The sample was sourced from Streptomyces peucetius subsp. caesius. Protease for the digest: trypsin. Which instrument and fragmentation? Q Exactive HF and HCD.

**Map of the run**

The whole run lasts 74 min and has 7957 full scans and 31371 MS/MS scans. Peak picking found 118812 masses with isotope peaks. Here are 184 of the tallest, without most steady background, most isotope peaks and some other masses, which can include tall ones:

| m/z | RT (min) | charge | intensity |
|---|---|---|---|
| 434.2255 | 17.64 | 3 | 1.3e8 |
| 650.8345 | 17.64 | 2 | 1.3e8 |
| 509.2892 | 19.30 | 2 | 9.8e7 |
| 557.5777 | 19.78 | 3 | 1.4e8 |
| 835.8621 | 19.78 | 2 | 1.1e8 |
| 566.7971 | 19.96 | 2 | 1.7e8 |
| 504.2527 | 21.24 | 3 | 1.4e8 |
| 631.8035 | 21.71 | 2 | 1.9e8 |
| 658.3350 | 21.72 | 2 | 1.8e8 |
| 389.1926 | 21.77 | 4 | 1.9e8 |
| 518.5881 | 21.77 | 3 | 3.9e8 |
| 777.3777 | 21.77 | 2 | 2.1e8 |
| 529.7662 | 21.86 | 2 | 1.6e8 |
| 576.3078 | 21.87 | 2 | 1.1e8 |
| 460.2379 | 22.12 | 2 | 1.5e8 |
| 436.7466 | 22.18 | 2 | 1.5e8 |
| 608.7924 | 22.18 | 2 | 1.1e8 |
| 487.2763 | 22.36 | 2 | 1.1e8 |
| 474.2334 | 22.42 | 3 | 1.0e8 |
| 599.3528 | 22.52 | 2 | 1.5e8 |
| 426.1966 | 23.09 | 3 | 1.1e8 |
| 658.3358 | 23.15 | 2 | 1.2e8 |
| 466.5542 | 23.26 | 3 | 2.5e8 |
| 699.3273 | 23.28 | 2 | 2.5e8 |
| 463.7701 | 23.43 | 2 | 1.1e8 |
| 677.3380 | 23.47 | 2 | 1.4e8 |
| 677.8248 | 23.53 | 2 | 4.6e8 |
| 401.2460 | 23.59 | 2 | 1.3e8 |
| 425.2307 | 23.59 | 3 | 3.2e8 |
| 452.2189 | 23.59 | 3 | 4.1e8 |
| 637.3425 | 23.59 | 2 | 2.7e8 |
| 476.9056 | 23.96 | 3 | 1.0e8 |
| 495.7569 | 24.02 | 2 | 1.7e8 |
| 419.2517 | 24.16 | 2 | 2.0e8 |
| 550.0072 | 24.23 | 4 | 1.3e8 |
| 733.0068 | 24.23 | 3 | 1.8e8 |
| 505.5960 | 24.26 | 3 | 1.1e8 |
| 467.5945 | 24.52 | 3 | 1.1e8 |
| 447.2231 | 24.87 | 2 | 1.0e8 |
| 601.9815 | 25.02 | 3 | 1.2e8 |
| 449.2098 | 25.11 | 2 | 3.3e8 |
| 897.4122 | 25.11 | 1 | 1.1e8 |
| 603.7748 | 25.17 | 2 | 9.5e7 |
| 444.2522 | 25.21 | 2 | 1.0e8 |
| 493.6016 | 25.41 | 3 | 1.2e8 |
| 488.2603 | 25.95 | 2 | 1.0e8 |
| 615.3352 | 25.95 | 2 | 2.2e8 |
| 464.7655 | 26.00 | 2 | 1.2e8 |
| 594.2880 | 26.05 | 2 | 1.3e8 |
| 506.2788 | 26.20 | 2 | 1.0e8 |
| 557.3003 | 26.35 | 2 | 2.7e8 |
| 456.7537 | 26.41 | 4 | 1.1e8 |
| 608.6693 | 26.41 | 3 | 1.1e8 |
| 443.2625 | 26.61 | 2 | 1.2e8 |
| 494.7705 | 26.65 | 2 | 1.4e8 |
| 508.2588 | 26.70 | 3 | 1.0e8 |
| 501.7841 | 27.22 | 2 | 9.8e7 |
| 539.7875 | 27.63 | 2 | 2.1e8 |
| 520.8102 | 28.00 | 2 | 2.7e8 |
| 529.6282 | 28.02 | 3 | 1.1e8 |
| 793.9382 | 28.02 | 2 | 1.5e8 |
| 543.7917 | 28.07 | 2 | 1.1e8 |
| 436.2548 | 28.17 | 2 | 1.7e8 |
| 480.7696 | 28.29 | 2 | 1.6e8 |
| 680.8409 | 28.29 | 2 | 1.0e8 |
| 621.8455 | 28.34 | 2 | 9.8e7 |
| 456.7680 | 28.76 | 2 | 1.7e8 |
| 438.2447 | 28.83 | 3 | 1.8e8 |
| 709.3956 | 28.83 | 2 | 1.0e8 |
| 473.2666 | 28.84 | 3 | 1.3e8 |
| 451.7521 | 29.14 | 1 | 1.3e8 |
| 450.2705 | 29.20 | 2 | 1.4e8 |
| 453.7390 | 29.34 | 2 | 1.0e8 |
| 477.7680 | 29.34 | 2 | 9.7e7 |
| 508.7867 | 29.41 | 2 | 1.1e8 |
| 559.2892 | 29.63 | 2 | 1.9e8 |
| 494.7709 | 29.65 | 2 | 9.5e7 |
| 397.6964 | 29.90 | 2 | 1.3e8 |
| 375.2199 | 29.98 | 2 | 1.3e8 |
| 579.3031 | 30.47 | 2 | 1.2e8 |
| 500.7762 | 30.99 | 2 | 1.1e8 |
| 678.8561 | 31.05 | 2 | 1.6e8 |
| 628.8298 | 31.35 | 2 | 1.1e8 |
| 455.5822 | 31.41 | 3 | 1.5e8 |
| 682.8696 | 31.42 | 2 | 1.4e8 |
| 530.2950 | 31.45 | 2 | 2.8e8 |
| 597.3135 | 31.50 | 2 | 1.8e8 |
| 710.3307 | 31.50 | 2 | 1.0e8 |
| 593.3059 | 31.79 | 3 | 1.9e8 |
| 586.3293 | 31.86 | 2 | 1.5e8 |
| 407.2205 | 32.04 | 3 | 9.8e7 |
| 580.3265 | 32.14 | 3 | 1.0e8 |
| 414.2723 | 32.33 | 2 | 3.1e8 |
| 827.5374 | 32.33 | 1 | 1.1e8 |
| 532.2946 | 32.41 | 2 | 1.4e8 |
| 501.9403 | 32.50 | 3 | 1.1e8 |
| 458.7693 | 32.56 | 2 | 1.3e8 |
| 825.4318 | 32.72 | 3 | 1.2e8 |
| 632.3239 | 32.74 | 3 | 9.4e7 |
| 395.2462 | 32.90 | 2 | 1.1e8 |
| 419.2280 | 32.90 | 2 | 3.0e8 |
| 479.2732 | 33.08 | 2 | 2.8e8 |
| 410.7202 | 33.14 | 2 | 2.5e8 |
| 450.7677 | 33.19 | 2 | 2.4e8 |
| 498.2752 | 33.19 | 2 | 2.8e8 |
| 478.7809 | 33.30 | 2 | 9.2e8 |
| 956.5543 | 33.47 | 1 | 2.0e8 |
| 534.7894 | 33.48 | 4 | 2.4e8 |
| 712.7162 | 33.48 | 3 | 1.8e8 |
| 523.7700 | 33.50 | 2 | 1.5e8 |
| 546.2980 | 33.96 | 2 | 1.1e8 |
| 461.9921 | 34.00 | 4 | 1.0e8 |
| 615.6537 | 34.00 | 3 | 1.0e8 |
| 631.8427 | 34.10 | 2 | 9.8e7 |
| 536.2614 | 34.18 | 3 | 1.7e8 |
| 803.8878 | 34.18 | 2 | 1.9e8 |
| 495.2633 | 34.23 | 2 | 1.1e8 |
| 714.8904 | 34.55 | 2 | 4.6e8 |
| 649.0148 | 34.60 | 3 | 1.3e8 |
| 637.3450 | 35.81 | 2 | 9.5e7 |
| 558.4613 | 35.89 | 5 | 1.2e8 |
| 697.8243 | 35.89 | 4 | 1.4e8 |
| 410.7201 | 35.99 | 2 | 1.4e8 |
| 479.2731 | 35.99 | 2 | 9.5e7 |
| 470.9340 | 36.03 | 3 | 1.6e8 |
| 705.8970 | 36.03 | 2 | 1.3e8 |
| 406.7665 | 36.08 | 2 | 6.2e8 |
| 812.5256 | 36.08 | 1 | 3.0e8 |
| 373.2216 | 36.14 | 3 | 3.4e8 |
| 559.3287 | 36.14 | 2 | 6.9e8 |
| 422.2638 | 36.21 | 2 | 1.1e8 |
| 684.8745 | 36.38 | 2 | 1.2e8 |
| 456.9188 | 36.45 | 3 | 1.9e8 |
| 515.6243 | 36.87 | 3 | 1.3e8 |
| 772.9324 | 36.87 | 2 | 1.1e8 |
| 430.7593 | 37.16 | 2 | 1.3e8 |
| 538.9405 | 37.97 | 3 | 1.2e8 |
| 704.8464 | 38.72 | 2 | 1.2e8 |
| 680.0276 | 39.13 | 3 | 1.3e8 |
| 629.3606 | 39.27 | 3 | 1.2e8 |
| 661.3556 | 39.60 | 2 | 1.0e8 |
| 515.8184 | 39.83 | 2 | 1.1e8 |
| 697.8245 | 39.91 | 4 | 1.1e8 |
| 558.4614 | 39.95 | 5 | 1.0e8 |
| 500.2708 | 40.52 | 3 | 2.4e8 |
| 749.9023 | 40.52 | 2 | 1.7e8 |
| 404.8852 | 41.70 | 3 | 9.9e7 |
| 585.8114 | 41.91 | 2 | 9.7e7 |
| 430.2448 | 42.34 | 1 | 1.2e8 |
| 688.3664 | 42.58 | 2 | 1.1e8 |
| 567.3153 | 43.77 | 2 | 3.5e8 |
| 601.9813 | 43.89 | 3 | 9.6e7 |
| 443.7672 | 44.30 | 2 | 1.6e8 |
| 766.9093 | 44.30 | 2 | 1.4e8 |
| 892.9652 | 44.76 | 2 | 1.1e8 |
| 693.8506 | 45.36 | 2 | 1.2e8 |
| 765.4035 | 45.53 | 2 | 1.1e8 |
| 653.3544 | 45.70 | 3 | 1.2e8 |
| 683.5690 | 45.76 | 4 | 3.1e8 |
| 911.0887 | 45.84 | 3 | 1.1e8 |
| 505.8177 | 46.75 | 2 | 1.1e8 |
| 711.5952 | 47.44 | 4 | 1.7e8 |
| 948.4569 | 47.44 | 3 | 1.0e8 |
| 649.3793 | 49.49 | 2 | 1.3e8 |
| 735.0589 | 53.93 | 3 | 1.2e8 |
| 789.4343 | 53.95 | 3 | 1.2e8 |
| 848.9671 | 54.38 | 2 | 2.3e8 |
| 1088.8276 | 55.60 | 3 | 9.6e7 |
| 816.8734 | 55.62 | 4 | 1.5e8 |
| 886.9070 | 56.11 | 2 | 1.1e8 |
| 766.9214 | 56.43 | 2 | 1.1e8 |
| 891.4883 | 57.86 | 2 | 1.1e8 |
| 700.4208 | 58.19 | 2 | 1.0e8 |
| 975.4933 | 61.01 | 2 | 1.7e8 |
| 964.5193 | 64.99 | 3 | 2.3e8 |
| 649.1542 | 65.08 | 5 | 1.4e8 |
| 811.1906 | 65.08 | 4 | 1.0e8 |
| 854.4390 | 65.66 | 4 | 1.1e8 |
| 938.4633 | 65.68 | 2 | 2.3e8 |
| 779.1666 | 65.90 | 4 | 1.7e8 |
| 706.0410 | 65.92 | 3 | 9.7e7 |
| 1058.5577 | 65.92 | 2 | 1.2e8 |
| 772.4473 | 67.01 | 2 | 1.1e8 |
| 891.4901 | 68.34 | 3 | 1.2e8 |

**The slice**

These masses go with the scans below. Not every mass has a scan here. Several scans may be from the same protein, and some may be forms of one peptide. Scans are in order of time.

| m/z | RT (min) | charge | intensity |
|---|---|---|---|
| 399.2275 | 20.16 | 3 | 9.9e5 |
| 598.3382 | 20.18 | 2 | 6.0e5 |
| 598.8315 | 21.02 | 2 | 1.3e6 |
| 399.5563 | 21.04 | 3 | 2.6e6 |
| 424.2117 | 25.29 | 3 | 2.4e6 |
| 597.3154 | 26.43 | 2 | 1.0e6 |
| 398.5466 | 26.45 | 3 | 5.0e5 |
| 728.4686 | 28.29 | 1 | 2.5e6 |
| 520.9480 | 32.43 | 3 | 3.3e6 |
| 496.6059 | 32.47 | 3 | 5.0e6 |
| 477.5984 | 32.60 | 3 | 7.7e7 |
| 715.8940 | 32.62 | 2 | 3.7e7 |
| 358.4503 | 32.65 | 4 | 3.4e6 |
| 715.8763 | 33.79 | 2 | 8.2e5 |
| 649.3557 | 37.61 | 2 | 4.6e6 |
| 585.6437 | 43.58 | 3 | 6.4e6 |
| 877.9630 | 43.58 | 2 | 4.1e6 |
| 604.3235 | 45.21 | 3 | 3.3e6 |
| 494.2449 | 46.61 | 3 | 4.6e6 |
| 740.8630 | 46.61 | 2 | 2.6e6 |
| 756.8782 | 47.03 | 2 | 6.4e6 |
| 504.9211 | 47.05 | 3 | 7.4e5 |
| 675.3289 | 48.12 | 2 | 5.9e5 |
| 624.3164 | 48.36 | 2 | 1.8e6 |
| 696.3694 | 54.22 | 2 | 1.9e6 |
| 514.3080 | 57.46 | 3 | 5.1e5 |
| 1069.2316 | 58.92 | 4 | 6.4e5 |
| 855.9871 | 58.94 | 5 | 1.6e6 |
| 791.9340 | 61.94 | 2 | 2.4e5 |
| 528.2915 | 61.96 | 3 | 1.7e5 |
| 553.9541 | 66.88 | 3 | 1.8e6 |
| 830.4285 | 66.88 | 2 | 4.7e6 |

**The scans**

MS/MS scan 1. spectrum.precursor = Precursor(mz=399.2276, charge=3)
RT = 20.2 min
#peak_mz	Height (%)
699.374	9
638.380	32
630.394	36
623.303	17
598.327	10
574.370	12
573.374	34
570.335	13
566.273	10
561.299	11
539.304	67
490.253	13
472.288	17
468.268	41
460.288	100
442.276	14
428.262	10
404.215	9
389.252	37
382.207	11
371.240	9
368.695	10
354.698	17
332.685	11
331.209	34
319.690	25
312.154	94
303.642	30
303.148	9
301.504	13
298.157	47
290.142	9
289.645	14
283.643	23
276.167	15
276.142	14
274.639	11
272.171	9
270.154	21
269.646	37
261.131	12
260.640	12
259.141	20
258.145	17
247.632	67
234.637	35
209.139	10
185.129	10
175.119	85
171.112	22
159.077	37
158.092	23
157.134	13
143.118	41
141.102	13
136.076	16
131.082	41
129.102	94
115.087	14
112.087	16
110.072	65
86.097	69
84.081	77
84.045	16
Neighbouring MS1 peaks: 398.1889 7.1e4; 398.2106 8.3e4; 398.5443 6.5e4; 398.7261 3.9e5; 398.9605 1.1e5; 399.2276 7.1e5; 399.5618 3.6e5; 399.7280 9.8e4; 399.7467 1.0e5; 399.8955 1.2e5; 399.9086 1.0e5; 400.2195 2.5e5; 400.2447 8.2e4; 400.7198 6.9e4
Annotation:
175.119	y1
276.167	y2
389.252	y3
460.288	y4
573.374	y5
630.394	y6
159.077	b2
158.092	b3++
283.643	b5++
623.303	b6
312.154	b6++
368.695	b7++
404.215	b8++
259.141	y2-NH3
371.240	y3-H2O
442.276	y4-H2O
539.304	y10-NH3++
274.639	b5-H2O++
303.148	b6-H2O++
303.642	b6-NH3++
131.082	a2
143.118	internal-GL-CO
157.134	internal-LA-CO
171.112	internal-GL
185.129	internal-LA
86.097	immonium L/I
110.072	immonium H
112.087	immonium R-NH3
Proposed peptides:
1. TGRNHGLAITR - 0.99
From: Methionyl-tRNA formyltransferase (OGH68_30800, A0ABY6IEU9)

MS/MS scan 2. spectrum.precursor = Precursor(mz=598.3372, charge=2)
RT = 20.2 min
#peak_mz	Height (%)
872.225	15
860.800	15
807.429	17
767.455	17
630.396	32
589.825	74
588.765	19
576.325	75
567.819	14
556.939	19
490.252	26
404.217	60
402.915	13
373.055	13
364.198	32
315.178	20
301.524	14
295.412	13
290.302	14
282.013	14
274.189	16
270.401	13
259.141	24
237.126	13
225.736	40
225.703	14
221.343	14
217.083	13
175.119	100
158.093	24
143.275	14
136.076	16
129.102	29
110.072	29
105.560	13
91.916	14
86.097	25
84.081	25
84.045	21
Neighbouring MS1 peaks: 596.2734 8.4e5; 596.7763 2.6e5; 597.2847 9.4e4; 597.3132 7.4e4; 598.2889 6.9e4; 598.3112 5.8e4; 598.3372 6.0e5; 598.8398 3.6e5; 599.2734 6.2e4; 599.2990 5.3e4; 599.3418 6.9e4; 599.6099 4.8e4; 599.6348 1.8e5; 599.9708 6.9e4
Same neutral mass as scan 1, at another charge and at about the same time. The peaks in common include that scan's b8++, y1 and y6.
Annotation:
175.119	y1
630.396	y6
767.455	y7
315.178	b3
807.429	b8
404.217	b8++
158.093	y1-NH3
259.141	y2-NH3
589.825	prec-NH3++
86.097	immonium L/I
110.072	immonium H
Proposed peptides:
1. TGRNHGLAITR - 0.98
From: Methionyl-tRNA formyltransferase (OGH68_30800, A0ABY6IEU9)

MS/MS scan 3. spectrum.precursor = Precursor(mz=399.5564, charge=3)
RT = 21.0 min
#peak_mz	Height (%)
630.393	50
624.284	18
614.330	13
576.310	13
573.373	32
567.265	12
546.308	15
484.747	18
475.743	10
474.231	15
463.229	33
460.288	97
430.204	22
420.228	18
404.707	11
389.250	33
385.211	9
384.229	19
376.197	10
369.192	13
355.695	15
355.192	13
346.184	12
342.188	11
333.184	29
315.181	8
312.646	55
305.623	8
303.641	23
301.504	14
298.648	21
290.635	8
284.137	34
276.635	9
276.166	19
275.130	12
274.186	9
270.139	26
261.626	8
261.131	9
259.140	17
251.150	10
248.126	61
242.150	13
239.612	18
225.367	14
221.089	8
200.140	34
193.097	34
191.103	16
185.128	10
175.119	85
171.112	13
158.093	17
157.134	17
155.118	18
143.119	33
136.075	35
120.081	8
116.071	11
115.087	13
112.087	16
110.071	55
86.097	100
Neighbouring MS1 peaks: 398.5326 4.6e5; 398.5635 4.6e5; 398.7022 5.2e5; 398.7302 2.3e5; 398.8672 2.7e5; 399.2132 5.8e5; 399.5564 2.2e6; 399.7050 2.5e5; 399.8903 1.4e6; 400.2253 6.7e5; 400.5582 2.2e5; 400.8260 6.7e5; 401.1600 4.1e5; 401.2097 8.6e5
Against scan 1, the neutral mass is about 0.99 Da heavier. Shared peaks include that scan's b3++, y1, y2, y3, y4, y5 and y6. Moved by the same mass, divided by the ion's charge: scan 1's b5++ to 284.137, b6 to 624.284, b6++ to 312.646, b7++ to 369.192, b8++ to 404.707.
Annotation:
175.119	y1
276.166	y2
389.250	y3
460.288	y4
573.373	y5
630.393	y6
384.229	y7++
315.181	b3
158.093	b3++
430.204	b4
567.265	b5
284.137	b5++
624.284	b6
312.646	b6++
369.192	b7++
404.707	b8++
259.140	y2-NH3
275.130	b5-H2O++
303.641	b6-H2O++
143.119	internal-GL-CO
157.134	internal-LA-CO
171.112	internal-GL
185.128	internal-LA
242.150	internal-GLA
86.097	immonium L/I
110.071	immonium H
112.087	immonium R-NH3
Proposed peptides:
1. TGRN[Deamidated]HGLAITR - 0.95
From: Methionyl-tRNA formyltransferase (OGH68_30800, A0ABY6IEU9)

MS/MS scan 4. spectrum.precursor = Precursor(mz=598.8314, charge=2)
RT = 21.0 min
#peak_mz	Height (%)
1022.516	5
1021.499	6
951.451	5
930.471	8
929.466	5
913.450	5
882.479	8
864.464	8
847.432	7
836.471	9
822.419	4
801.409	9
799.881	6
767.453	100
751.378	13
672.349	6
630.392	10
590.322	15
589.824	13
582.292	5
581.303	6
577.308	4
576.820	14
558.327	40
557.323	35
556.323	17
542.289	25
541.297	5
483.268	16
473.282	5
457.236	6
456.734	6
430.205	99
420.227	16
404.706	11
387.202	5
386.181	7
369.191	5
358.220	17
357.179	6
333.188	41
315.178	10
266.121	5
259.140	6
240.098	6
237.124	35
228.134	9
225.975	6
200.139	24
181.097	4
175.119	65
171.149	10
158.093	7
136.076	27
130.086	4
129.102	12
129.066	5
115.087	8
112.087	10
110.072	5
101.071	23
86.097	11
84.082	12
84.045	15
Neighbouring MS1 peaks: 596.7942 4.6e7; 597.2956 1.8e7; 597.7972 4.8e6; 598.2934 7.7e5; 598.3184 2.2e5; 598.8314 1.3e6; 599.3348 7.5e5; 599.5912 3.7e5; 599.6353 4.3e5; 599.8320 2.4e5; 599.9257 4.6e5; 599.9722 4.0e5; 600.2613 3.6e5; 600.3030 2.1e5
The same neutral mass as scan 3, in a different charge state and at about the same time. The peaks in common include that scan's b3, b4, b7++, b8++, y1 and y6.
Annotation:
175.119	y1
630.392	y6
767.453	y7
882.479	y8
315.178	b3
430.205	b4
369.191	b7++
404.706	b8++
158.093	y1-NH3
259.140	y2-NH3
864.464	y8-H2O
589.824	prec-H2O++
86.097	immonium L/I
110.072	immonium H
112.087	immonium R-NH3
590.322	prec-H2O++ M+1
Proposed peptides:
1. TGRN[Deamidated]HGLAITR - 0.99
From: Methionyl-tRNA formyltransferase (OGH68_30800, A0ABY6IEU9)

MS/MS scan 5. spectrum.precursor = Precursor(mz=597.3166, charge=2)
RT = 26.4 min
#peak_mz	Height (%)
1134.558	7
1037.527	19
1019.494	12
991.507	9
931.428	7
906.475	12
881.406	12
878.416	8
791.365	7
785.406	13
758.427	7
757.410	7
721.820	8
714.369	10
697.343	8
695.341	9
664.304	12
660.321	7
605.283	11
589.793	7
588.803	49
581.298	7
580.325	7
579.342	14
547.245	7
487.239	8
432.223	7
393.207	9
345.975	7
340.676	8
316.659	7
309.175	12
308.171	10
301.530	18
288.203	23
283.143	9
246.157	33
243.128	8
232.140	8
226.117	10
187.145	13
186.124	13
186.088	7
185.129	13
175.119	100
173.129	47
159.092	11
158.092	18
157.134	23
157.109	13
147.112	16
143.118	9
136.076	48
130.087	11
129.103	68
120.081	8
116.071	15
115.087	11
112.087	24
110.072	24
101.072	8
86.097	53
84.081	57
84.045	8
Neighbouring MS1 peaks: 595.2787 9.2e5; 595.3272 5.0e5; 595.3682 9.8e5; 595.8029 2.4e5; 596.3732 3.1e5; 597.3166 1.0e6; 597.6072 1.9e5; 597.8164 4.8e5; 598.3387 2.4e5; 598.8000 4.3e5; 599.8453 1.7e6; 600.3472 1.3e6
Annotation:
175.119	y1
246.157	y2
906.475	y8
1037.527	y9
487.239	b4
714.369	b6
785.406	b7
393.207	b7++
1019.494	b9
157.109	y1-H2O
158.092	y1-NH3
697.343	b6-NH3
931.428	b8-NH3
757.410	a7
991.507	a9
588.803	prec-NH3++
84.045	immonium Q-NH3
86.097	immonium L/I
101.072	immonium Q
112.087	immonium R-NH3
136.076	immonium Y
Proposed peptides:
1. RMAQLNAYAR - 0.99
From: Porphobilinogen deaminase (hemC, A0ABY6ID46)

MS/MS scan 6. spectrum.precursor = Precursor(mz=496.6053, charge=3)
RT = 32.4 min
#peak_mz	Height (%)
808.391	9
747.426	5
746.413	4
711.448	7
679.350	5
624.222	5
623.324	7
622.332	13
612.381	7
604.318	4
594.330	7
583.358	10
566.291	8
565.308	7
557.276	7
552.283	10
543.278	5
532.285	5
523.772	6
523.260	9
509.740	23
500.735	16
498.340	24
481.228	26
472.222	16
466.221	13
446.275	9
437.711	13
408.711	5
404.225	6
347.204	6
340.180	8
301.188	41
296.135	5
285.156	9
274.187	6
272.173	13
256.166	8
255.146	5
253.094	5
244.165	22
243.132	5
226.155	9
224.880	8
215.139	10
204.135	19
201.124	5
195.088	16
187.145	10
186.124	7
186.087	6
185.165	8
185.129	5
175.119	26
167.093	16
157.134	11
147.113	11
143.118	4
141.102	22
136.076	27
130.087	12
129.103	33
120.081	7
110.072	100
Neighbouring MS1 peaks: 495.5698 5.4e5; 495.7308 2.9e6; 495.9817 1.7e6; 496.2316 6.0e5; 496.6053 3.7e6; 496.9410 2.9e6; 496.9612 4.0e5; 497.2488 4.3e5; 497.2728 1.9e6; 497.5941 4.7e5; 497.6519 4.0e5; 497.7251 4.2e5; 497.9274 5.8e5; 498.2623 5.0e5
Annotation:
147.113	y1
244.165	y2
195.088	b2
296.135	b3
523.260	b5
622.332	b6
408.711	b7++
466.221	b8++
509.740	b9++
566.291	b10++
129.103	y1-H2O
130.087	y1-NH3
226.155	y2-H2O
604.318	b6-H2O
500.735	b9-H2O++
557.276	b10-H2O++
167.093	a2
110.072	immonium H
Proposed peptides:
1. HGTLNVH[Carbamidomethyl]DSLLPK - 0.70
From: Methionyl-tRNA formyltransferase (OGH68_30800, A0ABY6IEU9), if the peptide is right

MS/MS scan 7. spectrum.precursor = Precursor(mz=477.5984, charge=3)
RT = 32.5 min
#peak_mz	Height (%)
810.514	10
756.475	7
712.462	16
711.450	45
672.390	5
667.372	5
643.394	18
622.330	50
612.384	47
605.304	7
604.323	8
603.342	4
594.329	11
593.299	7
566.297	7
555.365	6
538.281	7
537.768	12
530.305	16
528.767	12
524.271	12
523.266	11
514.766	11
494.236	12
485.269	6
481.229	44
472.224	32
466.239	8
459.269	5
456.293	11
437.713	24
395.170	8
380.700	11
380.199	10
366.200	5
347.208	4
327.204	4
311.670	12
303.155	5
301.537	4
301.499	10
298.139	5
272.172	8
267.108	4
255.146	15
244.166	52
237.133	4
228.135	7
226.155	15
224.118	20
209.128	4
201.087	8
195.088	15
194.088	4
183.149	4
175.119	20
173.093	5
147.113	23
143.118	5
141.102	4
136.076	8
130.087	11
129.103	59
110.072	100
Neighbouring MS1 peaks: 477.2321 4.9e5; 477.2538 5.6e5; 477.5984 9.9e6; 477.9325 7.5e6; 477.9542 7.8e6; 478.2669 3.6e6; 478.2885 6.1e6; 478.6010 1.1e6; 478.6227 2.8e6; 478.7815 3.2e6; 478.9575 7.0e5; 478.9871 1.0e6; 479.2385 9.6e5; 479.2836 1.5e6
Annotation:
147.113	y1
244.166	y2
672.390	y6
195.088	b2
523.266	b5
622.330	b6
311.670	b6++
380.199	b7++
437.713	b8++
481.229	b9++
537.768	b10++
129.103	y1-H2O
130.087	y1-NH3
226.155	y2-H2O
604.323	b6-H2O
605.304	b6-NH3
303.155	b6-NH3++
472.224	b9-H2O++
528.767	b10-H2O++
228.135	internal-LN
237.133	internal-VH
327.204	internal-LNV
110.072	immonium H
Proposed peptides:
1. HGTLNVHDSLLPK - 0.99
From: Methionyl-tRNA formyltransferase (OGH68_30800, A0ABY6IEU9)
Probably co-isolated: KVGAEHVVGVALPR (3+, m/z 477.95): y1 175.119, y2 272.172, y4 456.293, b5 485.269, y5 555.365, y6 612.384, y7 711.450

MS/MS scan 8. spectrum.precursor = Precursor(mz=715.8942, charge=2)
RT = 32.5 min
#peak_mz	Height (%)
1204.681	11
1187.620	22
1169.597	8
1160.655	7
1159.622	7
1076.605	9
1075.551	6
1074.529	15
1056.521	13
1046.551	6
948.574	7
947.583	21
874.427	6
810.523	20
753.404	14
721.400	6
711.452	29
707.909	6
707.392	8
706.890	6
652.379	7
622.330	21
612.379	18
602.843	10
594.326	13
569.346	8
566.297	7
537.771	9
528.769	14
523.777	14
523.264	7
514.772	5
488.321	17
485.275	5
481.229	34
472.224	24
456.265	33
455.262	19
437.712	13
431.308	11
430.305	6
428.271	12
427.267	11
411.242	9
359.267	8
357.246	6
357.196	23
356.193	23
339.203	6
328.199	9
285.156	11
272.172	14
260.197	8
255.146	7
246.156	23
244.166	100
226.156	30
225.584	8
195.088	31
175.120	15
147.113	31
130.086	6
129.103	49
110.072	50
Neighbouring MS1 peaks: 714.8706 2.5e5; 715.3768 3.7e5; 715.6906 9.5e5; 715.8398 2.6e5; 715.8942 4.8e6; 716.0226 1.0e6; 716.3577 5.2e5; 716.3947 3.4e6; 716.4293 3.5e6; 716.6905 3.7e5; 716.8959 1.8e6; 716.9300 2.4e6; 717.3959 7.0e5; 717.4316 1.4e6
The same neutral mass as scan 7, at another charge and at about the same time. The peaks in common include scan 7's b2, b5, b6, b8++, b9++, b10++, y1 and y2.
Annotation:
147.113	y1
244.166	y2
357.246	y3
195.088	b2
523.264	b5
622.330	b6
437.712	b8++
481.229	b9++
1074.529	b10
537.771	b10++
1187.620	b11
129.103	y1-H2O
130.086	y1-NH3
226.156	y2-H2O
472.224	b9-H2O++
1056.521	b10-H2O
528.769	b10-H2O++
1169.597	b11-H2O
1159.622	a11
706.890	prec-H2O++
110.072	immonium H
707.392	prec-H2O++ M+1
Proposed peptides:
1. HGTLNVHDSLLPK - 0.99
From: Methionyl-tRNA formyltransferase (OGH68_30800, A0ABY6IEU9)
Probably co-isolated: KVGAEHVVGVALPR (2+, m/z 716.43): y1 175.120, y2 272.172, b5 485.275, y7 711.452, b7 721.400, y8 810.523, y9 947.583, y12 1204.681

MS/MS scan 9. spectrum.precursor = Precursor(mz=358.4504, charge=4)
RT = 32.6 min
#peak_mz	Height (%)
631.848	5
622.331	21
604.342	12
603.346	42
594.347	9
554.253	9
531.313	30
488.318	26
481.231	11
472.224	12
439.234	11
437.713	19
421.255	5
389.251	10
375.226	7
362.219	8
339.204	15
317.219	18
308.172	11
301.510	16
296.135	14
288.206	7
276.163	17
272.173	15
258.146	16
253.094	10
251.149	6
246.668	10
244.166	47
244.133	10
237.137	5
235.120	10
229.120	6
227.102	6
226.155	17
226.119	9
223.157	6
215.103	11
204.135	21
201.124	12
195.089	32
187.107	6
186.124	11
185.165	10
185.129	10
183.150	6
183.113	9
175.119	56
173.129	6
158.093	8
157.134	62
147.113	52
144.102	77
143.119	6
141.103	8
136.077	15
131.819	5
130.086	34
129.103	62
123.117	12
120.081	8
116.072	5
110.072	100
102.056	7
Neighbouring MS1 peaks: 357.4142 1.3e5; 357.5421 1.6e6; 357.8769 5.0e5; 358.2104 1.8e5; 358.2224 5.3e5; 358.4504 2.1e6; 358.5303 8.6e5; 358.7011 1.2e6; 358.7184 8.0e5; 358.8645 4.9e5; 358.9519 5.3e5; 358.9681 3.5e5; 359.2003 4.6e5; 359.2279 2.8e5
The same neutral mass as scan 7, at another charge and at about the same time. The peaks in common include scan 7's b2, b6, b8++, b9++, y1 and y2.
Annotation:
147.113	y1
244.166	y2
195.089	b2
296.135	b3
622.331	b6
437.713	b8++
481.231	b9++
129.103	y1-H2O
130.086	y1-NH3
226.155	y2-H2O
472.224	b9-H2O++
110.072	immonium H
Proposed peptides:
1. HGTLNVHDSLLPK - 0.99
From: Methionyl-tRNA formyltransferase (OGH68_30800, A0ABY6IEU9)

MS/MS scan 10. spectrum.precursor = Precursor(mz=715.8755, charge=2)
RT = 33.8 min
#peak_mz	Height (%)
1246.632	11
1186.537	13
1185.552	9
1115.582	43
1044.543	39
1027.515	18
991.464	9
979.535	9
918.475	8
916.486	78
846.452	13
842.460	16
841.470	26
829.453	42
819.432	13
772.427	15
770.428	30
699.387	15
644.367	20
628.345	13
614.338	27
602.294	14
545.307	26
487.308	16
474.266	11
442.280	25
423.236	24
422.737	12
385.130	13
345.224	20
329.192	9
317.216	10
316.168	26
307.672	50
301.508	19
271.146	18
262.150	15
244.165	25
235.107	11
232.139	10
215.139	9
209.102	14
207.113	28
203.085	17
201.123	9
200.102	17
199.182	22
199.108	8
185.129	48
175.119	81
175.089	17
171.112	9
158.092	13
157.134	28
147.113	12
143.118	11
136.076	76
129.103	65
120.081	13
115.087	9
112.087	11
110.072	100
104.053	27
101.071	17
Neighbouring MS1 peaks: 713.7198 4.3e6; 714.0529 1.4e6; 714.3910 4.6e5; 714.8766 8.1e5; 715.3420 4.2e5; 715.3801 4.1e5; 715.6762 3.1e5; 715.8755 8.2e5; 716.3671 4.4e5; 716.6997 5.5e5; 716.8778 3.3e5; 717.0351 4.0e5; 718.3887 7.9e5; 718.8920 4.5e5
Annotation:
175.119	y1
345.224	y3
474.266	y4
545.307	y5
644.367	y6
772.427	y7
829.453	y8
916.486	y9
1044.543	y10
1115.582	y11
1246.632	y12
185.129	b2
316.168	b3
602.294	b6
158.092	y1-NH3
1027.515	y10-NH3
157.134	a2
101.071	immonium Q
104.053	immonium M
112.087	immonium R-NH3
Proposed peptides:
1. LAMAQSGQVAEAVR - 0.99
From: Porphobilinogen deaminase (hemC, A0ABY6ID46)

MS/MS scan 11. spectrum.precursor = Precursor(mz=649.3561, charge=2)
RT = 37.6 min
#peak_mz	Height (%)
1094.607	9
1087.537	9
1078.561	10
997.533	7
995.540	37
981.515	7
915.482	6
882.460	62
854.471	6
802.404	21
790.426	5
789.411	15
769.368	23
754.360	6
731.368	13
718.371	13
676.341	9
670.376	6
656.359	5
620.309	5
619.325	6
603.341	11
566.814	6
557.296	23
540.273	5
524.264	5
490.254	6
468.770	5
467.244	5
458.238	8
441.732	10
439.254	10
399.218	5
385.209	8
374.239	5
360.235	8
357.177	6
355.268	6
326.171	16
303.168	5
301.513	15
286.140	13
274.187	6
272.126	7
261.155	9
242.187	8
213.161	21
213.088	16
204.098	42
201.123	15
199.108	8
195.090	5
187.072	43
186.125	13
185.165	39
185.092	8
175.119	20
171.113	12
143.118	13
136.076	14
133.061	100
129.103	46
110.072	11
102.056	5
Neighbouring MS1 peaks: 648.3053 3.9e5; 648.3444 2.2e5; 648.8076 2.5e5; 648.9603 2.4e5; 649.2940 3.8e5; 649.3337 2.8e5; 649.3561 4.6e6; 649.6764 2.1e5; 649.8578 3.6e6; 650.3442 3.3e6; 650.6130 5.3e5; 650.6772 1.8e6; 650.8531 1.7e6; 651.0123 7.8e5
Annotation:
133.061	y1
204.098	y2
303.168	y3
242.187	b2
557.296	b5
769.368	b7
882.460	b8
441.732	b8++
995.540	b9
1094.607	b10
187.072	y2-NH3
286.140	y3-NH3
399.218	y4-NH3
540.273	b5-NH3
143.118	internal-VA-CO
171.113	internal-VA
185.092	internal-DP-CO
185.165	internal-IV-CO
213.088	internal-DP
213.161	internal-IV
326.171	internal-PDI
439.254	internal-PDII
102.056	immonium E
Proposed peptides:
1. LKEADPDIIVAN - 0.99
From: Methionyl-tRNA formyltransferase (OGH68_30800, A0ABY6IEU9)

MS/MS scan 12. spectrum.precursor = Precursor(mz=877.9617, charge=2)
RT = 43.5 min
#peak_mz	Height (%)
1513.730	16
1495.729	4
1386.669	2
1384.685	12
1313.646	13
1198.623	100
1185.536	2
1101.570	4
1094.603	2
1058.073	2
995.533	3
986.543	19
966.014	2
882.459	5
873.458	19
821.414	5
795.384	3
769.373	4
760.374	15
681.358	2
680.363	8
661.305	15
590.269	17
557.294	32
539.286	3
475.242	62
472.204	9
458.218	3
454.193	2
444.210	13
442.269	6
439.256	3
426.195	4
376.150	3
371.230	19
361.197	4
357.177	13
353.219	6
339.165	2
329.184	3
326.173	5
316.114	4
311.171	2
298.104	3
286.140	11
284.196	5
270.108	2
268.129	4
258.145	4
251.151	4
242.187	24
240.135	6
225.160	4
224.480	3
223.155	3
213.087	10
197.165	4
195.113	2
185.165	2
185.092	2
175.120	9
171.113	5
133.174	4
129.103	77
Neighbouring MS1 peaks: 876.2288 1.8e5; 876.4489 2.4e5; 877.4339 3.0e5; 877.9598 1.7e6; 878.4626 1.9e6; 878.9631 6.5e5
Against scan 11, the neutral mass is about 457.21 Da heavier. The peaks in common include scan 11's b2, b5, b7, b8, b9 and b10. Shifted by that mass: that scan's y1 to 590.269 (y4 here), y2 to 661.305 (y5 here), y3 to 760.374 (y6 here).
Annotation:
175.120	y1
361.197	y2
475.242	y3
590.269	y4
661.305	y5
760.374	y6
873.458	y7
986.543	y8
1101.570	y9
1198.623	y10
1313.646	y11
1384.685	y12
1513.730	y13
821.414	y14++
242.187	b2
371.230	b3
442.269	b4
557.294	b5
769.373	b7
882.459	b8
995.533	b9
1094.603	b10
458.218	y3-NH3
1495.729	y13-H2O
225.160	b2-NH3
353.219	b3-H2O
539.286	b5-H2O
171.113	internal-VA
185.092	internal-DP-CO
213.087	internal-DP
240.135	internal-KE-H2O
258.145	internal-KE
284.196	internal-IVA
286.140	internal-VAN[Deamidated]
298.104	internal-EAD-H2O
311.171	internal-KEA-H2O
316.114	internal-EAD
326.173	internal-PDI
329.184	internal-KEA
439.256	internal-PDII
444.210	internal-KEAD
Proposed peptides:
1. LKEADPDIIVAN[Deamidated]NWR - 0.99
From: Methionyl-tRNA formyltransferase (OGH68_30800, A0ABY6IEU9)

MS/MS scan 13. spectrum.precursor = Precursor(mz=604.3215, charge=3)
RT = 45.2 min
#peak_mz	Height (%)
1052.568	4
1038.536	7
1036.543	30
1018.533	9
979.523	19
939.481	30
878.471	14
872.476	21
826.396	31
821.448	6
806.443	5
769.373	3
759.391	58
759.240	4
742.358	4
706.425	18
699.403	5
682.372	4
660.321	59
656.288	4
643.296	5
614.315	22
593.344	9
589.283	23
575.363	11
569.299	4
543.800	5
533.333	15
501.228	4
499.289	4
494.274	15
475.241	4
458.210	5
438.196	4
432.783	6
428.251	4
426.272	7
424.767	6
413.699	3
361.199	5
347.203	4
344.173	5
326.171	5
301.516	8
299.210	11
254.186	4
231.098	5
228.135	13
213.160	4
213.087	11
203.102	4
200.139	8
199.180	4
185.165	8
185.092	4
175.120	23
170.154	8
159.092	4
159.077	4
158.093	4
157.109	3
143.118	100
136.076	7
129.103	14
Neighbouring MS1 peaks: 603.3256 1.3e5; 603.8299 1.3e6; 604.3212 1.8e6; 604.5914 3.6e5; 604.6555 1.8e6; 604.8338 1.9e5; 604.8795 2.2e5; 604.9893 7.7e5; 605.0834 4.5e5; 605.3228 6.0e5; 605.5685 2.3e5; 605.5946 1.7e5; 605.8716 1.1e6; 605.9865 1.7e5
Annotation:
175.120	y1
361.199	y2
475.241	y3
589.283	y4
660.321	y5
759.391	y6
872.476	y7
299.210	b2
428.251	b3
499.289	b4
614.315	b5
826.396	b7
413.699	b7++
939.481	b8
1052.568	b9
157.109	y1-H2O
158.093	y1-NH3
344.173	y2-NH3
458.210	y3-NH3
643.296	y5-NH3
742.358	y6-NH3
143.118	a1
185.092	internal-DP-CO
185.165	internal-IV-CO
213.087	internal-DP
213.160	internal-IV
326.171	internal-PDI
159.092	immonium W
Proposed peptides:
1. [Carbamidomethyl]-LKEADPDIIVANNWR - 0.40
2. LK[Carbamidomethyl]EADPDIIVANNWR - 0.35
Positional isomers that this scan does not fully resolve.
From: Methionyl-tRNA formyltransferase (OGH68_30800, A0ABY6IEU9), if the peptide is right

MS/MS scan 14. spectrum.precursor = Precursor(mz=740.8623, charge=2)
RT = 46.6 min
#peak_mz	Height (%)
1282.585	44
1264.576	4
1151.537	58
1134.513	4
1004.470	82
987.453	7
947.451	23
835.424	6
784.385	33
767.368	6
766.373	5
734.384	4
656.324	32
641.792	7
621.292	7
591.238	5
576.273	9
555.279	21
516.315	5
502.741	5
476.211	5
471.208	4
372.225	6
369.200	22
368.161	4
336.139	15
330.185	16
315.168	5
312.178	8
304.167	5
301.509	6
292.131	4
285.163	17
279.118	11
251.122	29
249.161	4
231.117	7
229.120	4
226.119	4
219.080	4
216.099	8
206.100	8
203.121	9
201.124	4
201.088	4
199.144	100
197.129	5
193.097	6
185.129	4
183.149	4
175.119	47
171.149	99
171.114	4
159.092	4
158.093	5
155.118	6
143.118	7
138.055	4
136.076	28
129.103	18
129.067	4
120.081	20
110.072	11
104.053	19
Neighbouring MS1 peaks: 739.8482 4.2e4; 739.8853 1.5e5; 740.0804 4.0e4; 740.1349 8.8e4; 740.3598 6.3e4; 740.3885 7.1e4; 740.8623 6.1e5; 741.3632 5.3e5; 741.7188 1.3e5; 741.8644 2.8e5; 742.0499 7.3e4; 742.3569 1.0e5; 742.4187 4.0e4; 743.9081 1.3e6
Annotation:
175.119	y1
312.178	y2
369.200	y3
555.279	y4
656.324	y5
784.385	y6
947.451	y7
1004.470	y8
502.741	y8++
1151.537	y9
576.273	y9++
1282.585	y10
641.792	y10++
199.144	b2
330.185	b3
158.093	y1-NH3
766.373	y6-H2O
987.453	y8-NH3
1134.513	y9-NH3
1264.576	y10-H2O
171.149	a2
203.121	internal-VM-CO
231.117	internal-VM
251.122	internal-MF-CO
279.118	internal-MF
292.131	internal-YQ
336.139	internal-MFG
368.161	internal-FGY
104.053	immonium M
110.072	immonium H
120.081	immonium F
136.076	immonium Y
159.092	immonium W
Proposed peptides:
1. VVMFGYQTWGHR - 0.99
From: Methionyl-tRNA formyltransferase (OGH68_30800, A0ABY6IEU9)

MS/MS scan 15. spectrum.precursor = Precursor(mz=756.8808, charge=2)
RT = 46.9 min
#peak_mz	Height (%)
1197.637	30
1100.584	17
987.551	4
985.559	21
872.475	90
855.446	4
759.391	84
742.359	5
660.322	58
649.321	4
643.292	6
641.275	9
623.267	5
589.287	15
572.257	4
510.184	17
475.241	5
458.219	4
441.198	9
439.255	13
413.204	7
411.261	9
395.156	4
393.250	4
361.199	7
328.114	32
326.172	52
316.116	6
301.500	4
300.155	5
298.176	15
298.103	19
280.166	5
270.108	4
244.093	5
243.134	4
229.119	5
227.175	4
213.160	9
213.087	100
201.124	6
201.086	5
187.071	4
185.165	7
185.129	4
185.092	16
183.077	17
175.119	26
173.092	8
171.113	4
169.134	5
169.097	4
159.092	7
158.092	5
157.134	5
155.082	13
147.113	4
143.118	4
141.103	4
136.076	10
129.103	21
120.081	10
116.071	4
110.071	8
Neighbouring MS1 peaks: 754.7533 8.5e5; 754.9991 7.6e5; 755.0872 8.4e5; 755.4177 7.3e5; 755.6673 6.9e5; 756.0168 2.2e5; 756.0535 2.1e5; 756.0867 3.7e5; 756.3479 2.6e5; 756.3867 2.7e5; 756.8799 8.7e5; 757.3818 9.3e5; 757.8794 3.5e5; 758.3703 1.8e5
Compared with scan 12, the neutral mass is about 242.16 Da lighter. The peaks in common include that scan's y1, y2 and y3.
Annotation:
175.119	y1
361.199	y2
475.241	y3
589.287	y4
660.322	y5
759.391	y6
872.475	y7
985.559	y8
1100.584	y9
1197.637	y10
201.086	b2
316.116	b3
641.275	b6
158.092	y1-NH3
458.219	y3-NH3
572.257	y4-NH3
643.292	y5-NH3
742.359	y6-NH3
855.446	y7-NH3
183.077	b2-H2O
298.103	b3-H2O
395.156	b4-H2O
510.184	b5-H2O
623.267	b6-H2O
173.092	a2
143.118	internal-VA-CO
171.113	internal-VA
185.092	internal-DP-CO
185.165	internal-IV-CO
187.071	internal-AD
201.124	internal-DI-CO
213.087	internal-DP
213.160	internal-IV
227.175	internal-II
229.119	internal-DI
326.172	internal-PDI
328.114	internal-DPD
439.255	internal-PDII
441.198	internal-DPDI
159.092	immonium W
Proposed peptides:
1. EADPDIIVANNWR - 0.99
From: Methionyl-tRNA formyltransferase (OGH68_30800, A0ABY6IEU9)

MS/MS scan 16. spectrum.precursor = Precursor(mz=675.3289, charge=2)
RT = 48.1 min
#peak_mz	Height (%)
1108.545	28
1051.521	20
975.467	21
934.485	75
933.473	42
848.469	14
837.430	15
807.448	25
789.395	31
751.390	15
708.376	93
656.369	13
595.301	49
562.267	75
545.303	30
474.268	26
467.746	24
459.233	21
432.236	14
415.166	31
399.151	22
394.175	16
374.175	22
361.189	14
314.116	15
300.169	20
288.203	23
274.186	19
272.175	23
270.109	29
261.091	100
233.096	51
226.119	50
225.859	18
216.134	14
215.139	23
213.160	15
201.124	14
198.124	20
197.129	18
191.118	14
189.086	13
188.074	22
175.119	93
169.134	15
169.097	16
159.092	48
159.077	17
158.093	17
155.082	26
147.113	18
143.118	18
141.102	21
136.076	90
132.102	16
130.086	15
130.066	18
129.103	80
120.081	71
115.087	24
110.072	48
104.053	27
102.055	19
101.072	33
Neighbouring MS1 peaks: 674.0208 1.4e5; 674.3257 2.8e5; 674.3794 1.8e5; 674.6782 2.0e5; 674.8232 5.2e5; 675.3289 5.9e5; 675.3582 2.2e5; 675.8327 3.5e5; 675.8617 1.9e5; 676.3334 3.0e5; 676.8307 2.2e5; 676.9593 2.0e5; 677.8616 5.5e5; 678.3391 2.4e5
Annotation:
147.113	y1
394.175	y3
562.267	y5
789.395	y7
975.467	y8
261.091	b2
374.175	b3
129.103	y1-H2O
130.086	y1-NH3
216.134	y2-H2O
233.096	a2
102.055	immonium E
104.053	immonium M
159.092	immonium W
Proposed peptides:
1. MEIWINPAC[Carbamidomethyl]SK picked at isotope +1 - 0.99
From: Arsenate reductase family protein (OGH68_09715, A0ABY6I435)

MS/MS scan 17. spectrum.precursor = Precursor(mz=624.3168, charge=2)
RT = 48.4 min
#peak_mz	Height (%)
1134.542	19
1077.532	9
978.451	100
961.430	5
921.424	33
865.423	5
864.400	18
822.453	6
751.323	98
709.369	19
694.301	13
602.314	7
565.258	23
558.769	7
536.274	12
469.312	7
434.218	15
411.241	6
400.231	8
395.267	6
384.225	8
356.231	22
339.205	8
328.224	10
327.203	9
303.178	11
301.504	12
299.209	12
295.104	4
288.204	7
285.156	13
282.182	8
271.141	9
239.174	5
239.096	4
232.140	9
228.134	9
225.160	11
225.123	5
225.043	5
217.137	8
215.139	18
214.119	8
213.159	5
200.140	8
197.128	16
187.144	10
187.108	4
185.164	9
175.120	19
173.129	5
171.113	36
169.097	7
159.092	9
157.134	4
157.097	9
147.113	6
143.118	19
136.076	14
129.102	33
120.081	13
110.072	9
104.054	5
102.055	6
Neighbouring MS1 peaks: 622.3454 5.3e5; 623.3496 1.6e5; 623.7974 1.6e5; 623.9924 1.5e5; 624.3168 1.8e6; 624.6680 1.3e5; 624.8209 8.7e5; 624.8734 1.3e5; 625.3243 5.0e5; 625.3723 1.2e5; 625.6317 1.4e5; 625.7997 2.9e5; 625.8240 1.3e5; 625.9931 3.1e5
Annotation:
175.120	y1
232.140	y2
303.178	y3
434.218	y4
565.258	y5
694.301	y6
751.323	y7
864.400	y8
921.424	y9
978.451	y10
1134.542	y12
171.113	b2
327.203	b4
384.225	b5
961.430	y10-NH3
558.769	y12-H2O++
143.118	a2
299.209	a4
356.231	a5
129.102	internal-GV-CO
157.097	internal-GV
214.119	internal-GVG
228.134	internal-GGI
271.141	internal-GVGG
285.156	internal-GGIG
102.055	immonium E
104.054	immonium M
Proposed peptides:
1. IGVGGIGEMMAGR - 0.99

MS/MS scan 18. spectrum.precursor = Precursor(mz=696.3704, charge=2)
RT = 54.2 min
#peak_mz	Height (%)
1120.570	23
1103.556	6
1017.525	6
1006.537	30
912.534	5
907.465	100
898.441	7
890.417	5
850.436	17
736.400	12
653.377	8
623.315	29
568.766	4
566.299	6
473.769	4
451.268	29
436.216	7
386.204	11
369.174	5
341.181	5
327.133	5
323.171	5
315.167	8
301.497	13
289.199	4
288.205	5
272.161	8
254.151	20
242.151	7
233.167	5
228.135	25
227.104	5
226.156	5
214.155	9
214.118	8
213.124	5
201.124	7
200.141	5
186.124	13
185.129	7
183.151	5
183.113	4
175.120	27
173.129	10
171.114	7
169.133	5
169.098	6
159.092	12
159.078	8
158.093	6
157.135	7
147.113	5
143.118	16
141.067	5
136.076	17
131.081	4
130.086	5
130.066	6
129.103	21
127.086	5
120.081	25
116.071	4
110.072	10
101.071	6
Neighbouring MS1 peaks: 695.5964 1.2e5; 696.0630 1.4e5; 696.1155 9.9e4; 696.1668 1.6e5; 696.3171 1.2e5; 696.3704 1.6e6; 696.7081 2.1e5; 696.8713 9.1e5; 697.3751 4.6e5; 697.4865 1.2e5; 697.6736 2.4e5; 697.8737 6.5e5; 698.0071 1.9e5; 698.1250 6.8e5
Annotation:
175.120	y1
288.205	y2
451.268	y3
566.299	y4
623.315	y5
736.400	y6
850.436	y7
907.465	y8
1006.537	y9
1120.570	y10
159.078	b2
272.161	b3
386.204	b4
158.093	y1-NH3
1103.556	y10-NH3
141.067	b2-H2O
254.151	b3-H2O
369.174	b4-NH3
131.081	a2
143.118	internal-LG-CO
171.114	internal-LG
173.129	internal-SL-CO
183.113	internal-SL-H2O
186.124	internal-NV-CO
200.141	internal-LN-CO
201.124	internal-SL
214.118	internal-NV
228.135	internal-LN
315.167	internal-SLN
136.076	immonium Y
Proposed peptides:
1. ASLNVGNLGDYLR - 0.99

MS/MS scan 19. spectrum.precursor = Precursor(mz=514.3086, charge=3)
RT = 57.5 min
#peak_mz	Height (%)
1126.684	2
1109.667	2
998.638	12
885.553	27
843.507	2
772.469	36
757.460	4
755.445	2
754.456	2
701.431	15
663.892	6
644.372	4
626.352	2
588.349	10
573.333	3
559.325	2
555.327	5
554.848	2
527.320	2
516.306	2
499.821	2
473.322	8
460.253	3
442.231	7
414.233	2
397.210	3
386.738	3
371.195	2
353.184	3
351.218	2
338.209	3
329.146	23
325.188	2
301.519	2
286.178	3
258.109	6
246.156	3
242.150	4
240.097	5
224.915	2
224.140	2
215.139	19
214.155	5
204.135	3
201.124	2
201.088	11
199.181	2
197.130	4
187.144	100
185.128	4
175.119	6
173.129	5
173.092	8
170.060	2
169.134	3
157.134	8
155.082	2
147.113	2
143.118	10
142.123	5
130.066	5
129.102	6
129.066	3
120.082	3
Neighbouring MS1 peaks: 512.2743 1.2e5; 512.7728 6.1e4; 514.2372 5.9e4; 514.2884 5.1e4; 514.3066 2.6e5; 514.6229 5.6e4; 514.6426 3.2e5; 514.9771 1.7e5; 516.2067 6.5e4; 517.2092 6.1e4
Annotation: -
Proposed peptides: no confident match

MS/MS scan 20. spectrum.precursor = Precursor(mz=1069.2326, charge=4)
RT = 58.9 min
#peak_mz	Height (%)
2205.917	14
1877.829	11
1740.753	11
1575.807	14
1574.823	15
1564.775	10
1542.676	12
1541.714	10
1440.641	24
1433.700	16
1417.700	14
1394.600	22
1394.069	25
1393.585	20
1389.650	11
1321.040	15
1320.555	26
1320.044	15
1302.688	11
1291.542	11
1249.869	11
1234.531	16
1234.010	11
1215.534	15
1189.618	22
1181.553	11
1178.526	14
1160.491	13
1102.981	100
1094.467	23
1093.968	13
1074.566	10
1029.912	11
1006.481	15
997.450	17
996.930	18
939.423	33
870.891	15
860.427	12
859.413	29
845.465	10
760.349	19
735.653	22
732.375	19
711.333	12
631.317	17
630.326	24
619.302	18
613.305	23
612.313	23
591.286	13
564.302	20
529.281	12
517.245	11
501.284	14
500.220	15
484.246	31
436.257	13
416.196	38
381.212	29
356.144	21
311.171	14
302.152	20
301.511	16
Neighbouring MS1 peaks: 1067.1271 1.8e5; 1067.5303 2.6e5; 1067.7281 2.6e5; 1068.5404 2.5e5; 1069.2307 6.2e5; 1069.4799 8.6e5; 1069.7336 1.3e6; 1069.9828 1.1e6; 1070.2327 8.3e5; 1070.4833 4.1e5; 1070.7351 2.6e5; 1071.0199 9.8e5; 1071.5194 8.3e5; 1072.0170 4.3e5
Annotation:
381.212	y3
711.333	y7
1181.553	y10
591.286	y10++
1740.753	y15
870.891	y15++
1877.829	y16
939.423	y16++
996.930	y17++
1102.981	y19++
735.653	y19+++
1160.491	y20++
1234.010	y21++
1291.542	y22++
1320.044	y23++
1393.585	y24++
1215.534	y31+++
302.152	b3
416.196	b4
529.281	b5
630.326	b6
1389.650	b12
1093.968	y19-H2O++
1094.467	y19-NH3++
612.313	b6-H2O
613.305	b6-NH3
501.284	a5
356.144	internal-PEE
760.349	internal-PEEKFE
1320.555	y23++ M+1
Proposed peptides:
1. MGINLTPEEKFEVFGDFDPDDHAEETEQRWGGTDAYK - 0.90

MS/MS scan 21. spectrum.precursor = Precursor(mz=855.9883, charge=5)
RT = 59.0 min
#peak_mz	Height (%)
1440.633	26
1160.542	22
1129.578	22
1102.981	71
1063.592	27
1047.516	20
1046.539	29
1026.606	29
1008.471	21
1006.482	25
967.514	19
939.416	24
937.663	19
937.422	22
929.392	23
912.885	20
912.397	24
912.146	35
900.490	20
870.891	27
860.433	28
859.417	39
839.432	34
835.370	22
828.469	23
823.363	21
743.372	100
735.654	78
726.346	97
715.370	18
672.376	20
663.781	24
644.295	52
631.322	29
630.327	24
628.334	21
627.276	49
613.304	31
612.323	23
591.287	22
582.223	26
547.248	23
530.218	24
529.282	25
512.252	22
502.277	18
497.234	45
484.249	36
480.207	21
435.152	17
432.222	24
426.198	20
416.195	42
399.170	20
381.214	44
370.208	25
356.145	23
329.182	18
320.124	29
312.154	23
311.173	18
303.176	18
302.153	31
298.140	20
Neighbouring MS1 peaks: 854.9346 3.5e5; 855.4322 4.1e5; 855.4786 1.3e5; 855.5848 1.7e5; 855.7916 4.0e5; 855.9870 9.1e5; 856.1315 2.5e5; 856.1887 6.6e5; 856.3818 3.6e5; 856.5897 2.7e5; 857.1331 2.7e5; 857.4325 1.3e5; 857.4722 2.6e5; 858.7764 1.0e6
Annotation:
381.214	y3
591.287	y10++
835.370	y14++
870.891	y15++
939.416	y16++
1102.981	y19++
735.654	y19+++
929.392	y24+++
302.153	b3
416.195	b4
529.282	b5
630.327	b6
399.170	b4-NH3
512.252	b5-NH3
612.323	b6-H2O
613.304	b6-NH3
311.173	internal-NLT-H2O
320.124	internal-FGD
329.182	internal-NLT
356.145	internal-PEE
435.152	internal-GDFD
Proposed peptides:
1. MGINLTPEEKFEVFGDFDPDDHAEETEQRWGGTDAYK picked at isotope +2 - 0.90

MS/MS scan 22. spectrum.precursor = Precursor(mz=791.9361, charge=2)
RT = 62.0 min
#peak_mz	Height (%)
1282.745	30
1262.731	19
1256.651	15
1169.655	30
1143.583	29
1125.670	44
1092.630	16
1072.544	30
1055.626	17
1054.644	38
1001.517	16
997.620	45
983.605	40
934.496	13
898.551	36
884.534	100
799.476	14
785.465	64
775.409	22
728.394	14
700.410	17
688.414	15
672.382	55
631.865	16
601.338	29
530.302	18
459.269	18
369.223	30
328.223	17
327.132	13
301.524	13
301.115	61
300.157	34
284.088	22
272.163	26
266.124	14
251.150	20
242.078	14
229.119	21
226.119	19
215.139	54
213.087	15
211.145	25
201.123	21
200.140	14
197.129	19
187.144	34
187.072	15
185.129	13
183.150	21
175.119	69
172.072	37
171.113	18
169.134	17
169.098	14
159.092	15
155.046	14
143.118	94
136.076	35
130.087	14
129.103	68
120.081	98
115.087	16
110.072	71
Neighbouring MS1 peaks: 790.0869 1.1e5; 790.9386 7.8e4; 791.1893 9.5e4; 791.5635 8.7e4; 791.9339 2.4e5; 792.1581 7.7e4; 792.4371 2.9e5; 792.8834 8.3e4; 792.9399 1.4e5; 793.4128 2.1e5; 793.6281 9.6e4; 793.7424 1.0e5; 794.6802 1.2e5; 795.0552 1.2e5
Annotation:
175.119	y1
459.269	y4
530.302	y5
601.338	y6
672.382	y7
785.465	y8
884.534	y9
983.605	y10
1054.644	y11
1169.655	y12
1282.745	y13
172.072	b2
301.115	b3
155.046	b2-NH3
284.088	b3-NH3
300.157	internal-GEL
Proposed peptides:
1. NGELDAVVLAAAGLNR - 0.99
From: Porphobilinogen deaminase (hemC, A0ABY6ID46)

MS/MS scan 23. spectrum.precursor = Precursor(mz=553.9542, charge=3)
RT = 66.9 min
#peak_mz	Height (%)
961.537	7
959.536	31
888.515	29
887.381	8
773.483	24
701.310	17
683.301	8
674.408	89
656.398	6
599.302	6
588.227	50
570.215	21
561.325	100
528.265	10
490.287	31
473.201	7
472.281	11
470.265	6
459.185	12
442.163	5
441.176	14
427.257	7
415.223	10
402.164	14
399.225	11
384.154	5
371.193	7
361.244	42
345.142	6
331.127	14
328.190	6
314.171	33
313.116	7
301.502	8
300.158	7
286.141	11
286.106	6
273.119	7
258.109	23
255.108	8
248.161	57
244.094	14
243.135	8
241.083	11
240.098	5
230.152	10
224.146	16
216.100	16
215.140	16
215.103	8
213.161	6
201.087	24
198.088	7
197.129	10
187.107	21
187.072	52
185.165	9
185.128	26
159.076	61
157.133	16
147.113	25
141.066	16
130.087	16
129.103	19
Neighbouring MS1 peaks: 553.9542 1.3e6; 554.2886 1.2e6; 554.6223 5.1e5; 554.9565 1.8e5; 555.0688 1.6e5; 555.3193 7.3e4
Annotation:
147.113	y1
248.161	y2
361.244	y3
490.287	y4
561.325	y5
674.408	y6
773.483	y7
888.515	y8
959.536	y9
187.072	b2
244.094	b3
331.127	b4
459.185	b5
588.227	b6
701.310	b7
887.381	b9
129.103	y1-H2O
130.087	y1-NH3
230.152	y2-H2O
472.281	y4-H2O
656.398	y6-H2O
313.116	b4-H2O
441.176	b5-H2O
442.163	b5-NH3
570.215	b6-H2O
683.301	b7-H2O
159.076	a2
216.100	a3
157.133	internal-IA-CO
185.128	internal-IA
185.165	internal-VL-CO
187.107	internal-DV-CO
197.129	internal-LT-H2O
201.087	internal-AE
213.161	internal-VL
215.103	internal-DV
215.140	internal-LT
240.098	internal-QE-H2O
243.135	internal-EI
255.108	internal-GSQ-H2O
258.109	internal-QE
273.119	internal-GSQ
286.141	internal-ADV
300.158	internal-IAD
314.171	internal-EIA
328.190	internal-DVL
345.142	internal-SQE
371.193	internal-QEI
399.225	internal-IADV
402.164	internal-GSQE
427.257	internal-LAEL
Proposed peptides:
1. DAGSQEIADVLAELTK - 0.99

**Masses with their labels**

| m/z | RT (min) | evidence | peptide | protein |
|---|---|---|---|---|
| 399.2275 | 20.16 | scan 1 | TGRNHGLAITR | Methionyl-tRNA formyltransferase (A0ABY6IEU9) |
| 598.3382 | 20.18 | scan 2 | TGRNHGLAITR | Methionyl-tRNA formyltransferase (A0ABY6IEU9) |
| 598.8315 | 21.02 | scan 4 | TGRN[Deamidated]HGLAITR | Methionyl-tRNA formyltransferase (A0ABY6IEU9) |
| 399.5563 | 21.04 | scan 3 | TGRN[Deamidated]HGLAITR | Methionyl-tRNA formyltransferase (A0ABY6IEU9) |
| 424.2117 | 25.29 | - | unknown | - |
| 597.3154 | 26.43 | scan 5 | RMAQLNAYAR | hemC |
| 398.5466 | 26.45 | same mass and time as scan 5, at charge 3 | RMAQLNAYAR | hemC |
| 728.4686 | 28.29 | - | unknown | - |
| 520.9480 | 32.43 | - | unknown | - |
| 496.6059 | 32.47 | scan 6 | HGTLNVH[Carbamidomethyl]DSLLPK (uncertain) | Methionyl-tRNA formyltransferase (A0ABY6IEU9), if the peptide is right |
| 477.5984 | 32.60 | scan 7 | HGTLNVHDSLLPK | Methionyl-tRNA formyltransferase (A0ABY6IEU9) |
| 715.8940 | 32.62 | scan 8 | HGTLNVHDSLLPK | Methionyl-tRNA formyltransferase (A0ABY6IEU9) |
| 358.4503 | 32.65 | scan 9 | HGTLNVHDSLLPK | Methionyl-tRNA formyltransferase (A0ABY6IEU9) |
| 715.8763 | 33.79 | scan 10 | LAMAQSGQVAEAVR | hemC |
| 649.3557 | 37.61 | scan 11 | LKEADPDIIVAN | Methionyl-tRNA formyltransferase (A0ABY6IEU9) |
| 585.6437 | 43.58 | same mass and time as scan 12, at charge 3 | LKEADPDIIVAN[Deamidated]NWR | Methionyl-tRNA formyltransferase (A0ABY6IEU9) |
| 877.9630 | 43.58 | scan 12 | LKEADPDIIVAN[Deamidated]NWR | Methionyl-tRNA formyltransferase (A0ABY6IEU9) |
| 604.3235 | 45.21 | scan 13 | [Carbamidomethyl]-LKEADPDIIVANNWR (only a guess) | Methionyl-tRNA formyltransferase (A0ABY6IEU9), if the peptide is right |
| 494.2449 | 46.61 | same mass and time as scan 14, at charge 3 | VVMFGYQTWGHR | Methionyl-tRNA formyltransferase (A0ABY6IEU9) |
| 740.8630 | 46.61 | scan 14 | VVMFGYQTWGHR | Methionyl-tRNA formyltransferase (A0ABY6IEU9) |
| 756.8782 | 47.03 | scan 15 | EADPDIIVANNWR | Methionyl-tRNA formyltransferase (A0ABY6IEU9) |
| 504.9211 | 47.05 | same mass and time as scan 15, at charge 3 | EADPDIIVANNWR | Methionyl-tRNA formyltransferase (A0ABY6IEU9) |
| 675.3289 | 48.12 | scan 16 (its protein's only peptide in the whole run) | MEIWINPAC[Carbamidomethyl]SK picked at isotope +1 | Arsenate reductase family protein (A0ABY6I435) (rests on one peptide) |
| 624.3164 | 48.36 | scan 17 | IGVGGIGEMMAGR | - |
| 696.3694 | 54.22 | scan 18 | ASLNVGNLGDYLR | - |
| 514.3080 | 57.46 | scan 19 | unknown | - |
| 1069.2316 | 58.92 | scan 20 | MGINLTPEEKFEVFGDFDPDDHAEETEQRWGGTDAYK | - |
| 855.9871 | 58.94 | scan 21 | MGINLTPEEKFEVFGDFDPDDHAEETEQRWGGTDAYK picked at isotope +2 | - |
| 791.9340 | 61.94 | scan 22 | NGELDAVVLAAAGLNR | hemC |
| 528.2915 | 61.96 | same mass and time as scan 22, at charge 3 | NGELDAVVLAAAGLNR | hemC |
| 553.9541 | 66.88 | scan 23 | DAGSQEIADVLAELTK | - |
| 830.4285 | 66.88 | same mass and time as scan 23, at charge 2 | DAGSQEIADVLAELTK | - |

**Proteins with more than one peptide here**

- Scans 1, 2, 3, 4, 7, 8, 9, 11, 12, 14 and 15: 6 peptides of Methionyl-tRNA formyltransferase (OGH68_30800, A0ABY6IEU9). These scans cover residues 3-14, 73-87, 100-112 and 279-289 of its 315 residues. Scans 6 and 13 may belong here too.
- Scans 5, 10 and 22: 3 peptides of Porphobilinogen deaminase (hemC, A0ABY6ID46). These scans cover residues 15-28, 130-139 and 163-178 of its 319 residues.